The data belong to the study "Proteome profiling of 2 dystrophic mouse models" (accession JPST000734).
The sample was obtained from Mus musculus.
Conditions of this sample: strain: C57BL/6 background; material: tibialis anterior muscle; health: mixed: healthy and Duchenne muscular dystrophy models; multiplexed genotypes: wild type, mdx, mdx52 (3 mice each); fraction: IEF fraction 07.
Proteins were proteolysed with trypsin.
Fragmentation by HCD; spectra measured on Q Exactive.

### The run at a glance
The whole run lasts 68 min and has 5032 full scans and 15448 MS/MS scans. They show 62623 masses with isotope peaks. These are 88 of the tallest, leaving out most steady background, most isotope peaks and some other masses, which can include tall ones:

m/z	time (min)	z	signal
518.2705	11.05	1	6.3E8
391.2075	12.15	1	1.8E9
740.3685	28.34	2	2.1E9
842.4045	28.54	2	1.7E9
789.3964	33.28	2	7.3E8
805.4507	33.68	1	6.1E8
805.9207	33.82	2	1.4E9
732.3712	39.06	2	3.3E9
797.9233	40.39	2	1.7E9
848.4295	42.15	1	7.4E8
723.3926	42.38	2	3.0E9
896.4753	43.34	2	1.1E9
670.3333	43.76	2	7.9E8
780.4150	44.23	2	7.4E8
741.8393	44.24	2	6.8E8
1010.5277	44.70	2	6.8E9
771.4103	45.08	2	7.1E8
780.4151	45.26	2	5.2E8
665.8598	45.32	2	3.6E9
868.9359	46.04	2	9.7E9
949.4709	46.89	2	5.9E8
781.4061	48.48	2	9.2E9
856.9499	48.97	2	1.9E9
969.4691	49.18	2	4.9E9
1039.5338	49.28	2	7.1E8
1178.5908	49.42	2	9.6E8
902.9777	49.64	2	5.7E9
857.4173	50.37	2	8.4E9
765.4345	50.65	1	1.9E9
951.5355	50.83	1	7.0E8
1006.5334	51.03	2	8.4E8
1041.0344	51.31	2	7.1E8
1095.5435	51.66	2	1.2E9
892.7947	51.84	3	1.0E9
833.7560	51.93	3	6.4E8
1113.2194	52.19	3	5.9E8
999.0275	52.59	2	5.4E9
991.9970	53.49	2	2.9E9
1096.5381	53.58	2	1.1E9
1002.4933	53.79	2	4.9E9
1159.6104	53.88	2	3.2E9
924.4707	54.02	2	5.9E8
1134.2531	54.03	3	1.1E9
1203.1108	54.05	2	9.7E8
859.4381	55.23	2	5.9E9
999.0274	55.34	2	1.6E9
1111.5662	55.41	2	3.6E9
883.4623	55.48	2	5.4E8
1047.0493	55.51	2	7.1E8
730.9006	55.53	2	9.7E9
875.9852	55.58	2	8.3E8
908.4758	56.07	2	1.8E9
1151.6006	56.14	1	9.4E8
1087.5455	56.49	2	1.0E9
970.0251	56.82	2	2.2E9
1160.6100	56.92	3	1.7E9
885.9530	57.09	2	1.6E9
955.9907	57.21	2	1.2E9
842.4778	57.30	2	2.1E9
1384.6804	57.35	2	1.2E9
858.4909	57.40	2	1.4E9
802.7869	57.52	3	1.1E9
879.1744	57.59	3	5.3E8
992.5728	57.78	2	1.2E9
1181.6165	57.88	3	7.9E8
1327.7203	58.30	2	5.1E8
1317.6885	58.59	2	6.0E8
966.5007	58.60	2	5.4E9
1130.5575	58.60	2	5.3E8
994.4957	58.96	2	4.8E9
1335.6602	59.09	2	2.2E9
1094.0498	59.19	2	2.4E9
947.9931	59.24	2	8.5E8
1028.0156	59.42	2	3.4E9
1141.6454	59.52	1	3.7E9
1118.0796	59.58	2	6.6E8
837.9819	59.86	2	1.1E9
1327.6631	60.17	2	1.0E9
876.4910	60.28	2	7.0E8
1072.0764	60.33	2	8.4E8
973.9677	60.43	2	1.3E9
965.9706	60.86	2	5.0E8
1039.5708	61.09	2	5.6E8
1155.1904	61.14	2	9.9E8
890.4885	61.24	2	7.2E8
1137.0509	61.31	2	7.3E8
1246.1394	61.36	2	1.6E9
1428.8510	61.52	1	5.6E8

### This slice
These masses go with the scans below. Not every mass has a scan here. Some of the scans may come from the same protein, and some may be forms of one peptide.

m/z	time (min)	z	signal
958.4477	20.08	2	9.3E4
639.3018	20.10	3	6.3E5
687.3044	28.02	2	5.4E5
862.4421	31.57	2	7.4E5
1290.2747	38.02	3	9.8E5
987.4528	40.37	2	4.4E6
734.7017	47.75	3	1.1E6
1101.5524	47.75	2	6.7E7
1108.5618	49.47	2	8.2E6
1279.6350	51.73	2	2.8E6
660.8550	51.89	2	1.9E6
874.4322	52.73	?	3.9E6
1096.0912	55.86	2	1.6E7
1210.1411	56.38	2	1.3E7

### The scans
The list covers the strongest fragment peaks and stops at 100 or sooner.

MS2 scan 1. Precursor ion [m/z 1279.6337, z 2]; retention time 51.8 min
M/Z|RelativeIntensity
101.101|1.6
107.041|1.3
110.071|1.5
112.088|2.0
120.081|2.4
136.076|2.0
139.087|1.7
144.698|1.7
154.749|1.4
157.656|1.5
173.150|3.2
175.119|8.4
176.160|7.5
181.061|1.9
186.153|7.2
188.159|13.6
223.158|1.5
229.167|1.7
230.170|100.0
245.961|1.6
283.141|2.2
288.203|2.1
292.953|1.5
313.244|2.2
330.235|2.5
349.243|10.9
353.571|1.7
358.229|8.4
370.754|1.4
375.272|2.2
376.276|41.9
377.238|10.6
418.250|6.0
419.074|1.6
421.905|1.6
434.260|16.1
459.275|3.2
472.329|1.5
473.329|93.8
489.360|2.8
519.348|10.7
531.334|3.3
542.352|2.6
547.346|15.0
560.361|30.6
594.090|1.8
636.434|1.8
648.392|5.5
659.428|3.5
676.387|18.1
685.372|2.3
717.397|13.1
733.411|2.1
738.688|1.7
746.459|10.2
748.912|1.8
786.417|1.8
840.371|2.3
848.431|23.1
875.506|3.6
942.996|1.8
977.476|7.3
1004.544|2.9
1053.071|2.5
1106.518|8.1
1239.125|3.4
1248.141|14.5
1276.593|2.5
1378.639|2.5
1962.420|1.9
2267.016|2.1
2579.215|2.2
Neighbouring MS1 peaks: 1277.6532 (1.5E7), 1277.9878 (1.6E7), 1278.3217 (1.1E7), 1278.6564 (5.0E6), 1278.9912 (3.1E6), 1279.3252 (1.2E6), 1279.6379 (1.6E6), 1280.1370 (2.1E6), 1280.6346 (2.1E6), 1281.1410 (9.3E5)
Matched peaks: 376.276 is y1 +K(tmt) | 473.329 is y2 +P | 560.361 is y3 +S | 659.428 is y4 +V | 746.459 is y5 +S | 875.506 is y6 +E | 1004.544 is y7 +E | 377.238 is b1 +(tmt)-F | 434.260 is b2 +G | 547.346 is b3 +L | 676.387 is b4 +E | 733.411 is b5 +G | 848.431 is b6 +D | 977.476 is b7 +E | 1106.518 is b8 +E | 542.352 is y3-H2O | 1276.593 is b10-H2O | 349.243 is a1 | 519.348 is a3 | 648.392 is a4 | 120.081 is imm. F | 230.170 is tag ion
Best hit: (tmt)-FGLEGDEESTM(ox)LEESVSPK(tmt) (prob. 99%)
Source protein: Talin-2 (Tln2, Q71LX4)

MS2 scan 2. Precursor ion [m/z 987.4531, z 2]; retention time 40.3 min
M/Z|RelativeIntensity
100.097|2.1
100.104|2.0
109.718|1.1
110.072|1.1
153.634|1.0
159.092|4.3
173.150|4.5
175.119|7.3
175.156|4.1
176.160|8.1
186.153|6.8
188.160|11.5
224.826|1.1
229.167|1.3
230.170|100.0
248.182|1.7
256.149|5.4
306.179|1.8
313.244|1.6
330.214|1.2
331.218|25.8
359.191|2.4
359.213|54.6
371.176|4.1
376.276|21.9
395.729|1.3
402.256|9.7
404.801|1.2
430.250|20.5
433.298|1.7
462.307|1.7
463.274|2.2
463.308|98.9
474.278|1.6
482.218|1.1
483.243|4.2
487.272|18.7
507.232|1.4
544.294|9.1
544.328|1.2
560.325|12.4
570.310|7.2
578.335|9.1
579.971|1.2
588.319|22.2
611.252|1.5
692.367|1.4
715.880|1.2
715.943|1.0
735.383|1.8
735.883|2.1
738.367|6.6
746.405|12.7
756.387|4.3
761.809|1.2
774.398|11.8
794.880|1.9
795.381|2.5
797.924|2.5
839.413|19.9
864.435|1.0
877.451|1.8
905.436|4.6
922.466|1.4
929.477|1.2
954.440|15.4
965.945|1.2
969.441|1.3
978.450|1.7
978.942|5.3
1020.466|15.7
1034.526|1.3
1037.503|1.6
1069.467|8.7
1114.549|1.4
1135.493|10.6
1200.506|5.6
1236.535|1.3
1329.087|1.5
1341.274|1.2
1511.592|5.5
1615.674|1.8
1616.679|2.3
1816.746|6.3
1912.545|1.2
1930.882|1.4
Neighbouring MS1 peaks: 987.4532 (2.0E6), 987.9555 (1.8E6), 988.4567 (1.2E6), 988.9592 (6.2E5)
Matched peaks: 376.276 is y1 +K(tmt) | 463.308 is y2 +S | 578.335 is y3 +D | 738.367 is y4 +C(cam) | 839.413 is y5 +T | 954.440 is y6 +D | 1069.467 is y7 +D | 1200.506 is y8 +M | 359.213 is b1 +(tmt)-E | 430.250 is b2 +A | 487.272 is b3 +G | 588.319 is b4 +T | 774.398 is b5 +W | 905.436 is b6 +M | 1020.466 is b7 +D | 1135.493 is b8 +D | 1236.535 is b9 +T | 1511.592 is b11 +C(cam)D | 560.325 is y3-H2O | 570.310 is b4-H2O | 756.387 is b5-H2O | 331.218 is a1 | 402.256 is a2 | 746.405 is a5 | 978.450 is parent-H2O++ | 978.942 is parent-NH3++ | 159.092 is imm. W | 230.170 is tag ion
Best hit: (tmt)-EAGTWMDDTC(cam)DSK(tmt) (prob. 99%)
Source protein: Macrophage mannose receptor 1 (Mrc1, Q61830)

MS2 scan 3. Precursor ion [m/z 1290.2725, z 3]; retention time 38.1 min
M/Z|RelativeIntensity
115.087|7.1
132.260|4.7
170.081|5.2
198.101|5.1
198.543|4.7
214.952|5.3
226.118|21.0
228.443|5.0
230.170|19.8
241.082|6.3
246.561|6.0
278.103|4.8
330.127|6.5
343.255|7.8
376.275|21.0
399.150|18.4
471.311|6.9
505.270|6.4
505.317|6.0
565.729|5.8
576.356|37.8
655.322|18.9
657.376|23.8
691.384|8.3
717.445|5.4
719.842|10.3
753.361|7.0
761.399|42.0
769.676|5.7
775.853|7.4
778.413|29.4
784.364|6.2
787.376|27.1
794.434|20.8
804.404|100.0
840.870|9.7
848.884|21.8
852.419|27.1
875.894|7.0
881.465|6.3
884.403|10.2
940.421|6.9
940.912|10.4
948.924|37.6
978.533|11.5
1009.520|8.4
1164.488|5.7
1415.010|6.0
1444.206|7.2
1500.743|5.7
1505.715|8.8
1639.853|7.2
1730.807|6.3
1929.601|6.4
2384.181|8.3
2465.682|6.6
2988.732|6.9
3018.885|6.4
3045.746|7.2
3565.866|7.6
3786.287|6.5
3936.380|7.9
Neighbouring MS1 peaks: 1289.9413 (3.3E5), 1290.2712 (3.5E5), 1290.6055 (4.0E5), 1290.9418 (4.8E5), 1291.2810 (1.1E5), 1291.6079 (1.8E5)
Matched peaks: 376.275 is y1 +K(tmt) | 505.317 is y2 +E | 576.356 is y3 +A | 691.384 is y4 +D | 778.413 is y5 +S | 978.533 is y7 +SI | 1505.715 is y12 | 753.361 is y12++ | 343.255 is b1 +(tmt)-L | 471.311 is b2 +Q | 657.376 is b4 +GE | 794.434 is b5 +H | 881.465 is b6 +S | 1009.520 is b7 +Q | 505.270 is b7++ | 655.322 is b10++ +NGE | 719.842 is b11++ +E | 784.364 is b12++ +E | 848.884 is b13++ +E | 884.403 is b14++ +A | 948.924 is b15++ +E | 775.853 is b12-NH3++ | 875.894 is b14-NH3++ | 940.421 is b15-NH3++ | 226.118 is int QP | 330.127 is int EEA | 399.150 is int PDGE | 230.170 is tag ion
Best hit: (tmt)-LQGEHSQNGEEEEAEIQPQPDGEESISDAEK(tmt) via the M+1 peak (prob. 95%)
Source protein: RILP-like protein 1 (Rilpl1, Q9JJC6)

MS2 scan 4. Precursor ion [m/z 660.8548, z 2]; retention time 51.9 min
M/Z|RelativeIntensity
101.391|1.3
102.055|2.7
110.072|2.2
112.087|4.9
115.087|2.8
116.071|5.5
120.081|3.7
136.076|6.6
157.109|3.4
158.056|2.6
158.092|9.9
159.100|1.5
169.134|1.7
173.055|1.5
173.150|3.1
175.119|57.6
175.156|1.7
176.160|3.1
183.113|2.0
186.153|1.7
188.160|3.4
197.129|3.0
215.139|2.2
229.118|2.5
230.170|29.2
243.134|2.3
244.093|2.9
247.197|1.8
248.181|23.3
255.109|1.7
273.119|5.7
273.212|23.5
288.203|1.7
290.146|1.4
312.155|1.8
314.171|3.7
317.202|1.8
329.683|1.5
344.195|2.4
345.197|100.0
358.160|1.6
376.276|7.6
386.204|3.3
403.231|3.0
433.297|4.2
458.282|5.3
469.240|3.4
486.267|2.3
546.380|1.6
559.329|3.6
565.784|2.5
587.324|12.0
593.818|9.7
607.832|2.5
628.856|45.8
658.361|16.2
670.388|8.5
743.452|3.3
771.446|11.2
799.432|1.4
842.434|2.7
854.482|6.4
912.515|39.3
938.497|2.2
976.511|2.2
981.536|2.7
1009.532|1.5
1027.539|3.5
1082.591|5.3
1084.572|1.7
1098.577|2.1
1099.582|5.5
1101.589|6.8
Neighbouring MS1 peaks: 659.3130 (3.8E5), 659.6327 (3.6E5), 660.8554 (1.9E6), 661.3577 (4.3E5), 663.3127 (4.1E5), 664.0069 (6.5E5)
Matched peaks: 175.119 is y1 +R | 290.146 is y2 +D | 403.231 is y3 +L | 976.511 is y8 | 345.197 is b1 +(tmt)-D | 458.282 is b2 +L | 587.324 is b3 +E | 658.361 is b4 +A | 771.446 is b5 +L | 157.109 is y1-H2O | 158.092 is y1-NH3 | 273.119 is y2-NH3 | 386.204 is y3-NH3 | 486.267 is y4-CH4SO | 670.388 is y6-CH4SO | 799.432 is y7-CH4SO | 912.515 is y8-CH4SO | 854.482 is b6-CH4SO | 1082.591 is b8-CH4SO | 317.202 is a1 | 559.329 is a3 | 743.452 is a5 | 628.856 is parent-CH4SO++ | 215.139 is int LE-CO | 229.118 is int LD | 243.134 is int LE | 314.171 is int LEA | 102.055 is imm. E | 112.087 is imm. R-NH3 | 230.170 is tag ion
Best hit: (tmt)-DLEALM(ox)LDR (prob. 99%)
Source protein: Phosphoglucomutase-1 (Pgm1, Q9D0F9)

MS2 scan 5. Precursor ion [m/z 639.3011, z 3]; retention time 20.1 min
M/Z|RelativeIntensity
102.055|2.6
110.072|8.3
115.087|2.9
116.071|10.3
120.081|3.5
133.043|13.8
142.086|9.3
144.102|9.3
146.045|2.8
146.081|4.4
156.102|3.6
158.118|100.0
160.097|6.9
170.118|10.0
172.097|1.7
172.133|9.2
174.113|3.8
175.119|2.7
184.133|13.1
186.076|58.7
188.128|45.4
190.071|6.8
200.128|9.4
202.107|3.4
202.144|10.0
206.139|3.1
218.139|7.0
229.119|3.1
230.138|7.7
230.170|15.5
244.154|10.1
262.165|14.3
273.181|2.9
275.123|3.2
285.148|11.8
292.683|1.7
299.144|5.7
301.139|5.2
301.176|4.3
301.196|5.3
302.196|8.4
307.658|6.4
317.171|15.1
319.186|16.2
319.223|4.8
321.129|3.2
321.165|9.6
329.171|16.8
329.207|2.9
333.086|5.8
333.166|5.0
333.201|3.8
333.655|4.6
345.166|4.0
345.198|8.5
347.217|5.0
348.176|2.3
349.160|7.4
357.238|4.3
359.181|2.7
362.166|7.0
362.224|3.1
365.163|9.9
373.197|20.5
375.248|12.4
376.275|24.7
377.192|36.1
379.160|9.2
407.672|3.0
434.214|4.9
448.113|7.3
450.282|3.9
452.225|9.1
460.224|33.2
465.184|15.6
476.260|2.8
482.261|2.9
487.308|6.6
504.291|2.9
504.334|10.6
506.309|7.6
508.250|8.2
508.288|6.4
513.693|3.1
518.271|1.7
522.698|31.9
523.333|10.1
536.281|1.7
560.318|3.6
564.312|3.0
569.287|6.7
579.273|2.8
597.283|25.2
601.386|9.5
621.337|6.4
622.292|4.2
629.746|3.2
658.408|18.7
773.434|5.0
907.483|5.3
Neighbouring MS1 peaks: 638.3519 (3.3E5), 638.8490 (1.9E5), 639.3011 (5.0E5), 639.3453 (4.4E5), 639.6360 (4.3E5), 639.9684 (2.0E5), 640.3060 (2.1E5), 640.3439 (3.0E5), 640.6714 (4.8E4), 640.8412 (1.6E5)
Matched peaks: 376.275 is y1 +K(tmt) | 504.334 is y2 +Q | 601.386 is y3 +P | 301.196 is y3++ | 658.408 is y4 +G | 773.434 is y5 +D | 345.198 is b1 +(tmt)-D | 460.224 is b2 +D | 597.283 is b3 +H | 299.144 is b3++ | 379.160 is b4++ +C(cam) | 407.672 is b5++ +G | 465.184 is b6++ +D | 522.698 is b7++ +D | 629.746 is b9++ +VD | 487.308 is y2-NH3 | 244.154 is y2-NH3++ | 292.683 is y3-NH3++ | 579.273 is b3-H2O | 513.693 is b7-H2O++ | 569.287 is a3 | 333.086 is int C(cam)GD | 448.113 is int C(cam)GDD | 110.072 is imm. H | 133.043 is imm. C(cam) | 230.170 is tag ion
Best hit: (tmt)-DDHC(cam)GDDVDGPQK(tmt) (prob. 99%)
Source protein: Phospholipid-transporting ATPase IH (Atp11a, P98197)

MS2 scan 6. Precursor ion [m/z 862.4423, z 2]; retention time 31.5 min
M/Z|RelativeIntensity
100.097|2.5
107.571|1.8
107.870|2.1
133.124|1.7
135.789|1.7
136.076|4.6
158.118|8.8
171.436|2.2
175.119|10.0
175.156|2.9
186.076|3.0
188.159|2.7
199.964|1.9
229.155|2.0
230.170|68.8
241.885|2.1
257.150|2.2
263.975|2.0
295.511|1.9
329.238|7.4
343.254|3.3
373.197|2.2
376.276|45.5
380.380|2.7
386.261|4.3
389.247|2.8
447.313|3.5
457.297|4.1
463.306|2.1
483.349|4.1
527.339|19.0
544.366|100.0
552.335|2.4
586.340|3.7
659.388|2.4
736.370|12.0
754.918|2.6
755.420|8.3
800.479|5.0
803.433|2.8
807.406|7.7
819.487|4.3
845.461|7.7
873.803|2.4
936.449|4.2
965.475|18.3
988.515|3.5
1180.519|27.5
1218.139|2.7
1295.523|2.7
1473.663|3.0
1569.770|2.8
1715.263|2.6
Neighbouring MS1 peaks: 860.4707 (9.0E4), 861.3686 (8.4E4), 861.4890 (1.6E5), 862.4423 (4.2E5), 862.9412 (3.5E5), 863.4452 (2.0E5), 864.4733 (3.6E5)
Matched peaks: 376.276 is y1 +K(tmt) | 447.313 is y2 +A | 544.366 is y3 +P | 659.388 is y4 +D | 988.515 is y7 +AEE | 736.370 is b3 +(tmt)-DYK(succ) | 807.406 is b4 +A | 936.449 is b5 +E | 1180.519 is b7 +ED | 527.339 is y3-NH3 | 136.076 is imm. Y | 230.170 is tag ion
Best hit: (tmt)-DYK(succ)AEEDPAK(tmt) (prob. 90%)
Source protein: Phosphatidylinositol transfer protein alpha isoform (Pitpna, P53810)

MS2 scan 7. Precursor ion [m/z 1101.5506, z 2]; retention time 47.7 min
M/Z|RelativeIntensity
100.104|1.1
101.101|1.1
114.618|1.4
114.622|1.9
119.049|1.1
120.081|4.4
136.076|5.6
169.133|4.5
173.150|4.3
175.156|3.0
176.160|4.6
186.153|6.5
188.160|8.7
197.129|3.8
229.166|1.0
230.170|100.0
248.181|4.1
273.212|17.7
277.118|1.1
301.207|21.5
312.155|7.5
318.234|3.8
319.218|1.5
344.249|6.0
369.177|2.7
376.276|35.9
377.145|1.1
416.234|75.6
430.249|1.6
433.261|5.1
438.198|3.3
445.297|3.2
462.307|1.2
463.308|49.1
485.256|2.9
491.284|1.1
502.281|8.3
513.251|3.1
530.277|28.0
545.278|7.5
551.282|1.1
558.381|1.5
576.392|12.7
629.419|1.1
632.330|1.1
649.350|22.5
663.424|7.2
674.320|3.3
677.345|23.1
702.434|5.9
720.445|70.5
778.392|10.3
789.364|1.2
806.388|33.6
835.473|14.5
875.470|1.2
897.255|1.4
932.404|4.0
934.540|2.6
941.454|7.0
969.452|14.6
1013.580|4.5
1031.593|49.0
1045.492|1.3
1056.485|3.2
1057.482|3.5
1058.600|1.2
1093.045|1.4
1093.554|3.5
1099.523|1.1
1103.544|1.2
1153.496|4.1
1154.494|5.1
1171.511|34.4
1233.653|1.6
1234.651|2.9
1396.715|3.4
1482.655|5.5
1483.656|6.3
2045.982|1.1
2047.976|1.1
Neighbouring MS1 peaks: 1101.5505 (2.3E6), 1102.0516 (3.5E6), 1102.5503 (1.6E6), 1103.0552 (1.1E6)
Matched peaks: 376.276 is y1 +K(tmt) | 463.308 is y2 +S | 576.392 is y3 +I | 663.424 is y4 +S | 720.445 is y5 +G | 835.473 is y6 +D | 934.540 is y7 +V | 1031.593 is y8 +P | 1233.653 is y10 +SD | 1396.715 is y11 +Y | 301.207 is b1 +(tmt)-A | 416.234 is b2 +D | 530.277 is b3 +N | 677.345 is b4 +F | 806.388 is b5 +E | 969.452 is b6 +Y | 1056.485 is b7 +S | 1171.511 is b8 +D | 1482.655 is b11 +PVD | 445.297 is y2-H2O | 558.381 is y3-H2O | 702.434 is y5-H2O | 1013.580 is y8-H2O | 513.251 is b3-NH3 | 789.364 is b5-NH3 | 1153.496 is b8-H2O | 1154.494 is b8-NH3 | 273.212 is a1 | 502.281 is a3 | 649.350 is a4 | 778.392 is a5 | 941.454 is a6 | 1093.045 is parent-NH3++ | 169.133 is int PV-CO | 197.129 is int PV | 277.118 is int FE | 312.155 is int DPV | 369.177 is int PVDG | 377.145 is int DNF | 120.081 is imm. F | 136.076 is imm. Y | 230.170 is tag ion | 1057.482 is b7 13C | 1093.554 is parent-NH3++ 13C | 1483.656 is b11 13C
Best hit: (tmt)-ADNFEYSDPVDGSISK(tmt) (prob. 99%)
Source protein: Phosphoglucomutase-1 (Pgm1, Q9D0F9)

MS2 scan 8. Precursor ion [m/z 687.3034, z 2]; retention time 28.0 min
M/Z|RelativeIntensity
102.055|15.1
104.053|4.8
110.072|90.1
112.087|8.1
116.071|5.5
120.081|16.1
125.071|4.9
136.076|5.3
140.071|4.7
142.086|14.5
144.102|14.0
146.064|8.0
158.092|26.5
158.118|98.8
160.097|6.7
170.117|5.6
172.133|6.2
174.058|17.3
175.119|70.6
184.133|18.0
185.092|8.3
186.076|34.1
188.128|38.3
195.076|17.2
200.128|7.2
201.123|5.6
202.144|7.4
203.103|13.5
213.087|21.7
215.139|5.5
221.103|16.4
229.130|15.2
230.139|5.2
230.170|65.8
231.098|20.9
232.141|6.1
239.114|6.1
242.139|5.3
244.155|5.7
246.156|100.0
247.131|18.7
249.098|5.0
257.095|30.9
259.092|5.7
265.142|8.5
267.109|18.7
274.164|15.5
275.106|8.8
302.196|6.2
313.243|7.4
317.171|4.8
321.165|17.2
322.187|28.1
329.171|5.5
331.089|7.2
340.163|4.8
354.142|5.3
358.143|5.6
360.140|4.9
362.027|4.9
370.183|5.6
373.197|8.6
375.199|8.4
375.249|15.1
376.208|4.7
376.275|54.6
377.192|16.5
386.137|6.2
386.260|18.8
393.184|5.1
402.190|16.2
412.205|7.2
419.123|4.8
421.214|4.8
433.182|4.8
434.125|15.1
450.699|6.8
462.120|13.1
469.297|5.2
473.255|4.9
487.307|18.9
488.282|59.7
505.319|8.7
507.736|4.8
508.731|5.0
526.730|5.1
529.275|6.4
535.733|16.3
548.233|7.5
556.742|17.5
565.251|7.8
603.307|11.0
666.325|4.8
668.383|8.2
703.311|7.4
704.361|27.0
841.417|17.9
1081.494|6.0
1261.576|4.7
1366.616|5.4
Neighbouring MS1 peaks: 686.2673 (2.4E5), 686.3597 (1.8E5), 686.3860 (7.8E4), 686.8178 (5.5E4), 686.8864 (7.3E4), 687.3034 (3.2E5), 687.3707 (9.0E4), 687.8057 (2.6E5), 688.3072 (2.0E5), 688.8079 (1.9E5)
Matched peaks: 175.119 is y1 +R | 246.156 is y2 +A | 375.199 is y3 +E | 488.282 is y4 +L | 603.307 is y5 +D | 704.361 is y6 +T | 841.417 is y7 +H | 421.214 is y7++ | 174.058 is b1 +(ac)-M | 275.106 is b2 +T | 158.092 is y1-NH3 | 229.130 is y2-NH3 | 412.205 is y7-H2O++ | 1081.494 is y9-H2O | 257.095 is b2-H2O | 386.137 is b3-H2O | 146.064 is a1 | 354.142 is int HTD | 360.140 is int TEE | 102.055 is imm. E | 104.053 is imm. M | 110.072 is imm. H | 112.087 is imm. R-NH3
Best hit: (ac)-MTEEHTDLEAR (prob. 99%)
Source protein: Caveolin-3 (Cav3, P51637)

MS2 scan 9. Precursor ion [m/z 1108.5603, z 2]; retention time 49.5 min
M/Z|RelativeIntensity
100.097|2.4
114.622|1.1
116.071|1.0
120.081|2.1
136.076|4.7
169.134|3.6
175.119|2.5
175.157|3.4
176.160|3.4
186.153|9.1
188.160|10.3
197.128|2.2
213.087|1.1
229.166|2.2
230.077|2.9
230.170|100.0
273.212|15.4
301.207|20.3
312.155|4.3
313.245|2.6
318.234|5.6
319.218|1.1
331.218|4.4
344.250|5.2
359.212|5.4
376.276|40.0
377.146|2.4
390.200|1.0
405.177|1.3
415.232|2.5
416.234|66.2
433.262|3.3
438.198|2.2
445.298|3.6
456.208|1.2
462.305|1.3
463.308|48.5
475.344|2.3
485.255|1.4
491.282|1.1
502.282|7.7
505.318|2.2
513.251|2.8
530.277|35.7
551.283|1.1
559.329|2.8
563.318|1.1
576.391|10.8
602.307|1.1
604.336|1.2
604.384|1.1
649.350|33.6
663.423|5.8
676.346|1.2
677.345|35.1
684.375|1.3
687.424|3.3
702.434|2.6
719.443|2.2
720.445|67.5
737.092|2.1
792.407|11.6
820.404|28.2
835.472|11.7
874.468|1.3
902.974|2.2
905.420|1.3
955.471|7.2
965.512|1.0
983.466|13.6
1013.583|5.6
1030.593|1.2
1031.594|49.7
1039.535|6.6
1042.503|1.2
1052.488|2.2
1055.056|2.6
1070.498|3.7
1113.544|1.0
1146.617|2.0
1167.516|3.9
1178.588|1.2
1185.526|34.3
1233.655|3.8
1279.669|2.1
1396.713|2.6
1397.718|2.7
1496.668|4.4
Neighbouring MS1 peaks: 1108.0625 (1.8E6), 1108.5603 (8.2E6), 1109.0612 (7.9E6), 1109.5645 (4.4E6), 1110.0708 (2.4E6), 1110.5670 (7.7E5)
Relative to scan 7, the neutral mass is about 14.02 Da heavier. The peaks in common include that scan's y2, y3, y4, y5, y6, y8, y10 and y11. Shifted by that mass: that scan's b5 to 820.404, b6 to 983.466, b7 to 1070.498, b8 to 1185.526, b11 to 1496.668.
Matched peaks: 376.276 is y1 +K(tmt) | 463.308 is y2 +S | 576.391 is y3 +I | 663.423 is y4 +S | 720.445 is y5 +G | 835.472 is y6 +D | 1031.594 is y8 +PV | 1146.617 is y9 +D | 1233.655 is y10 +S | 1396.713 is y11 +Y | 301.207 is b1 +(tmt)-A | 416.234 is b2 +D | 530.277 is b3 +N | 677.345 is b4 +F | 820.404 is b5 +E(me) | 983.466 is b6 +Y | 1070.498 is b7 +S | 1185.526 is b8 +D | 1496.668 is b11 +PVD | 445.298 is y2-H2O | 702.434 is y5-H2O | 1013.583 is y8-H2O | 513.251 is b3-NH3 | 1052.488 is b7-H2O | 1167.516 is b8-H2O | 273.212 is a1 | 502.282 is a3 | 649.350 is a4 | 792.407 is a5 | 955.471 is a6 | 1042.503 is a7 | 169.134 is int PV-CO | 197.128 is int PV | 213.087 is int DP | 230.077 is int DN | 312.155 is int DPV | 377.146 is int DNF | 405.177 is int NFE(me) | 456.208 is int PVDGS | 120.081 is imm. F | 136.076 is imm. Y | 230.170 is tag ion | 1397.718 is y11 13C
Best hit: (tmt)-ADNFE(me)YSDPVDGSISK(tmt) (prob. 90%)
Source protein: Phosphoglucomutase-1 (Pgm1, Q9D0F9)

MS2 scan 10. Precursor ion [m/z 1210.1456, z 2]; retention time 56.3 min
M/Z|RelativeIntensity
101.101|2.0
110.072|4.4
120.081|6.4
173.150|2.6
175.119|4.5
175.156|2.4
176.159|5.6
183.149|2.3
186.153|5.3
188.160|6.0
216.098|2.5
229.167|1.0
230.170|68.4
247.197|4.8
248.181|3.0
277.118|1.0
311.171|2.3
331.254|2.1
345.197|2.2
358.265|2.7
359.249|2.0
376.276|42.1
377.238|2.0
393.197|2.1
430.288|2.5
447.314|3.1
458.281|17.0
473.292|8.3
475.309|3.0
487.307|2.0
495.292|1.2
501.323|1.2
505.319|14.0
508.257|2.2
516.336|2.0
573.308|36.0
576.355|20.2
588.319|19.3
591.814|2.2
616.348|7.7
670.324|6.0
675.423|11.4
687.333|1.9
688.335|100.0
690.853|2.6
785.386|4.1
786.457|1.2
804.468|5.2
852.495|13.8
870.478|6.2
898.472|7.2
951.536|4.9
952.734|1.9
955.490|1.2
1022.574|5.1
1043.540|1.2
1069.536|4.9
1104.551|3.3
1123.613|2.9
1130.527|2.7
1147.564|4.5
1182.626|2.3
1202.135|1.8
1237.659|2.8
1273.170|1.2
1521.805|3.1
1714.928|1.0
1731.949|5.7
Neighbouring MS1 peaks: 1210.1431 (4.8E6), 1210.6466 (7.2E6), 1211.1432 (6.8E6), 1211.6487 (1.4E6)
Matched peaks: 376.276 is y1 +K(tmt) | 505.319 is y2 +E | 576.355 is y3 +A | 675.423 is y4 +V | 804.468 is y5 +E | 951.536 is y6 +F | 1022.574 is y7 +A | 1123.613 is y8 +T | 1237.659 is y9 +N | 1521.805 is y12 +GNL | 1731.949 is y14 +PI | 458.281 is b1 +(tmt)-K(succ) | 573.308 is b2 +D | 688.335 is b3 +D | 785.386 is b4 +P | 898.472 is b5 +I | 955.490 is b6 +G | 1069.536 is b7 +N | 1182.626 is b8 +L | 591.814 is b8++ | 358.265 is y1-H2O | 359.249 is y1-NH3 | 487.307 is y2-H2O | 786.457 is y5-H2O | 1714.928 is y14-NH3 | 670.324 is b3-H2O | 430.288 is a1 | 870.478 is a5 | 216.098 is int NT | 277.118 is int FE | 495.292 is int PIGNL | 120.081 is imm. F | 230.170 is tag ion
Best hit: (tmt)-K(succ)DDPIGNLNTAFEVAEK(tmt) (prob. 90%)
Source protein: Alpha-actinin-3 (Actn3, O88990)

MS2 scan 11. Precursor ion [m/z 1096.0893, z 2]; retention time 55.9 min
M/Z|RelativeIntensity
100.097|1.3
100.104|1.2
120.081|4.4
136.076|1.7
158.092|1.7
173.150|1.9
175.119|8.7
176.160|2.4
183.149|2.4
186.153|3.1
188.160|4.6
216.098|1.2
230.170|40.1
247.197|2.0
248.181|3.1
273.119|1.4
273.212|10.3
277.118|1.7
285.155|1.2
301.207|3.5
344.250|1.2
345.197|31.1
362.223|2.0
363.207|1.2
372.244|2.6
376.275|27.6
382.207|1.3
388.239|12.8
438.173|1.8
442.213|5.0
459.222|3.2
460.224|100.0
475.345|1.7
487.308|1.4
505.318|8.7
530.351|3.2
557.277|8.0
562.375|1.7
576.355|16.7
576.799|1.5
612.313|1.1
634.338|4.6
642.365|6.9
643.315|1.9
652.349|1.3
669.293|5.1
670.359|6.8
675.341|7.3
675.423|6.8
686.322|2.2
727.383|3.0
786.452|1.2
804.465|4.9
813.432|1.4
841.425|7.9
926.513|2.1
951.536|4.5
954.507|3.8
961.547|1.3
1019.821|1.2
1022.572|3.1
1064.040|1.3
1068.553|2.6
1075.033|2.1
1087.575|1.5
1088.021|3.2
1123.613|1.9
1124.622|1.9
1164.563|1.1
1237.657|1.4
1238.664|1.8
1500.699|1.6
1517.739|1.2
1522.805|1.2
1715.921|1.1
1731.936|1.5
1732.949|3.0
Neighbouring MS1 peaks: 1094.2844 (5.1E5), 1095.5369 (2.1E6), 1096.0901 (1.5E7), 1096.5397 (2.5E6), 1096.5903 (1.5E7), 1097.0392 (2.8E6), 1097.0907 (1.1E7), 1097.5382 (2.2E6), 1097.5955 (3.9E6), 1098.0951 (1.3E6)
Compared with scan 10, this peptide measures about 228.11 Da lighter. The peaks in common include scan 10's y3, y4, y5, y6, y7, y8, y9 and y14. Shifted by that mass: that scan's b2 to 345.197 (b1 here), b3 to 460.224 (b2 here), b4 to 557.277 (b3 here), b5 to 670.359 (b4 here), b6 to 727.383 (b5 here).
Matched peaks: 376.275 is y1 +K(tmt) | 505.318 is y2 +E | 576.355 is y3 +A | 675.423 is y4 +V | 804.465 is y5 +E | 951.536 is y6 +F | 1022.572 is y7 +A | 1123.613 is y8 +T | 1237.657 is y9 +N | 1731.936 is y14 | 345.197 is b1 +(tmt)-D | 460.224 is b2 +D | 557.277 is b3 +P | 670.359 is b4 +I | 727.383 is b5 +G | 841.425 is b6 +N | 954.507 is b7 +L | 1068.553 is b8 +N | 487.308 is y2-H2O | 786.452 is y5-H2O | 442.213 is b2-H2O | 652.349 is b4-H2O | 642.365 is a4 | 813.432 is a6 | 926.513 is a7 | 1087.575 is parent-NH3++ | 216.098 is int NT | 277.118 is int FE | 285.155 is int IGN | 382.207 is int PIGN | 120.081 is imm. F | 230.170 is tag ion | 1124.622 is y8 13C | 1238.664 is y9 13C | 1732.949 is y14 13C
Best hit: (tmt)-DDPIGNLNTAFEVAEK(tmt) (prob. 99%)
Source protein: Alpha-actinin-3 (Actn3, O88990)

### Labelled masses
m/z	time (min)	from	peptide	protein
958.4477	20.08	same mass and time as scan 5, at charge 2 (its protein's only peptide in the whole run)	(tmt)-DDHC(cam)GDDVDGPQK(tmt)	Atp11a (rests on one peptide)
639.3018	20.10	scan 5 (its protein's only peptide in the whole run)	(tmt)-DDHC(cam)GDDVDGPQK(tmt)	Atp11a (rests on one peptide)
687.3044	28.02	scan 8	(ac)-MTEEHTDLEAR	Cav3
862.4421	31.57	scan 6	(tmt)-DYK(succ)AEEDPAK(tmt)	Pitpna
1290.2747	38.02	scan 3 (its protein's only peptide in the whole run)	(tmt)-LQGEHSQNGEEEEAEIQPQPDGEESISDAEK(tmt) via the M+1 peak	Rilpl1 (rests on one peptide)
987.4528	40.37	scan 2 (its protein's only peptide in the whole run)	(tmt)-EAGTWMDDTC(cam)DSK(tmt)	Mrc1 (rests on one peptide)
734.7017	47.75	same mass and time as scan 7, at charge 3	(tmt)-ADNFEYSDPVDGSISK(tmt)	Pgm1
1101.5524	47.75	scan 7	(tmt)-ADNFEYSDPVDGSISK(tmt)	Pgm1
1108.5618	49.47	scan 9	(tmt)-ADNFE(me)YSDPVDGSISK(tmt)	Pgm1
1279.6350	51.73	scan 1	(tmt)-FGLEGDEESTM(ox)LEESVSPK(tmt)	Tln2
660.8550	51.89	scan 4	(tmt)-DLEALM(ox)LDR	Pgm1
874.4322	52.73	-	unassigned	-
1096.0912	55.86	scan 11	(tmt)-DDPIGNLNTAFEVAEK(tmt)	Actn3
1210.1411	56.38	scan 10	(tmt)-K(succ)DDPIGNLNTAFEVAEK(tmt)	Actn3

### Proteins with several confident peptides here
- Scans 4, 7 and 9: 2 peptides of Phosphoglucomutase-1 (Pgm1, Q9D0F9). These scans cover residues 444-452 and 471-486 of its 562 residues.
- Scans 10 and 11: 2 peptides of Alpha-actinin-3 (Actn3, O88990). These scans cover residues 211-227 of its 900 residues.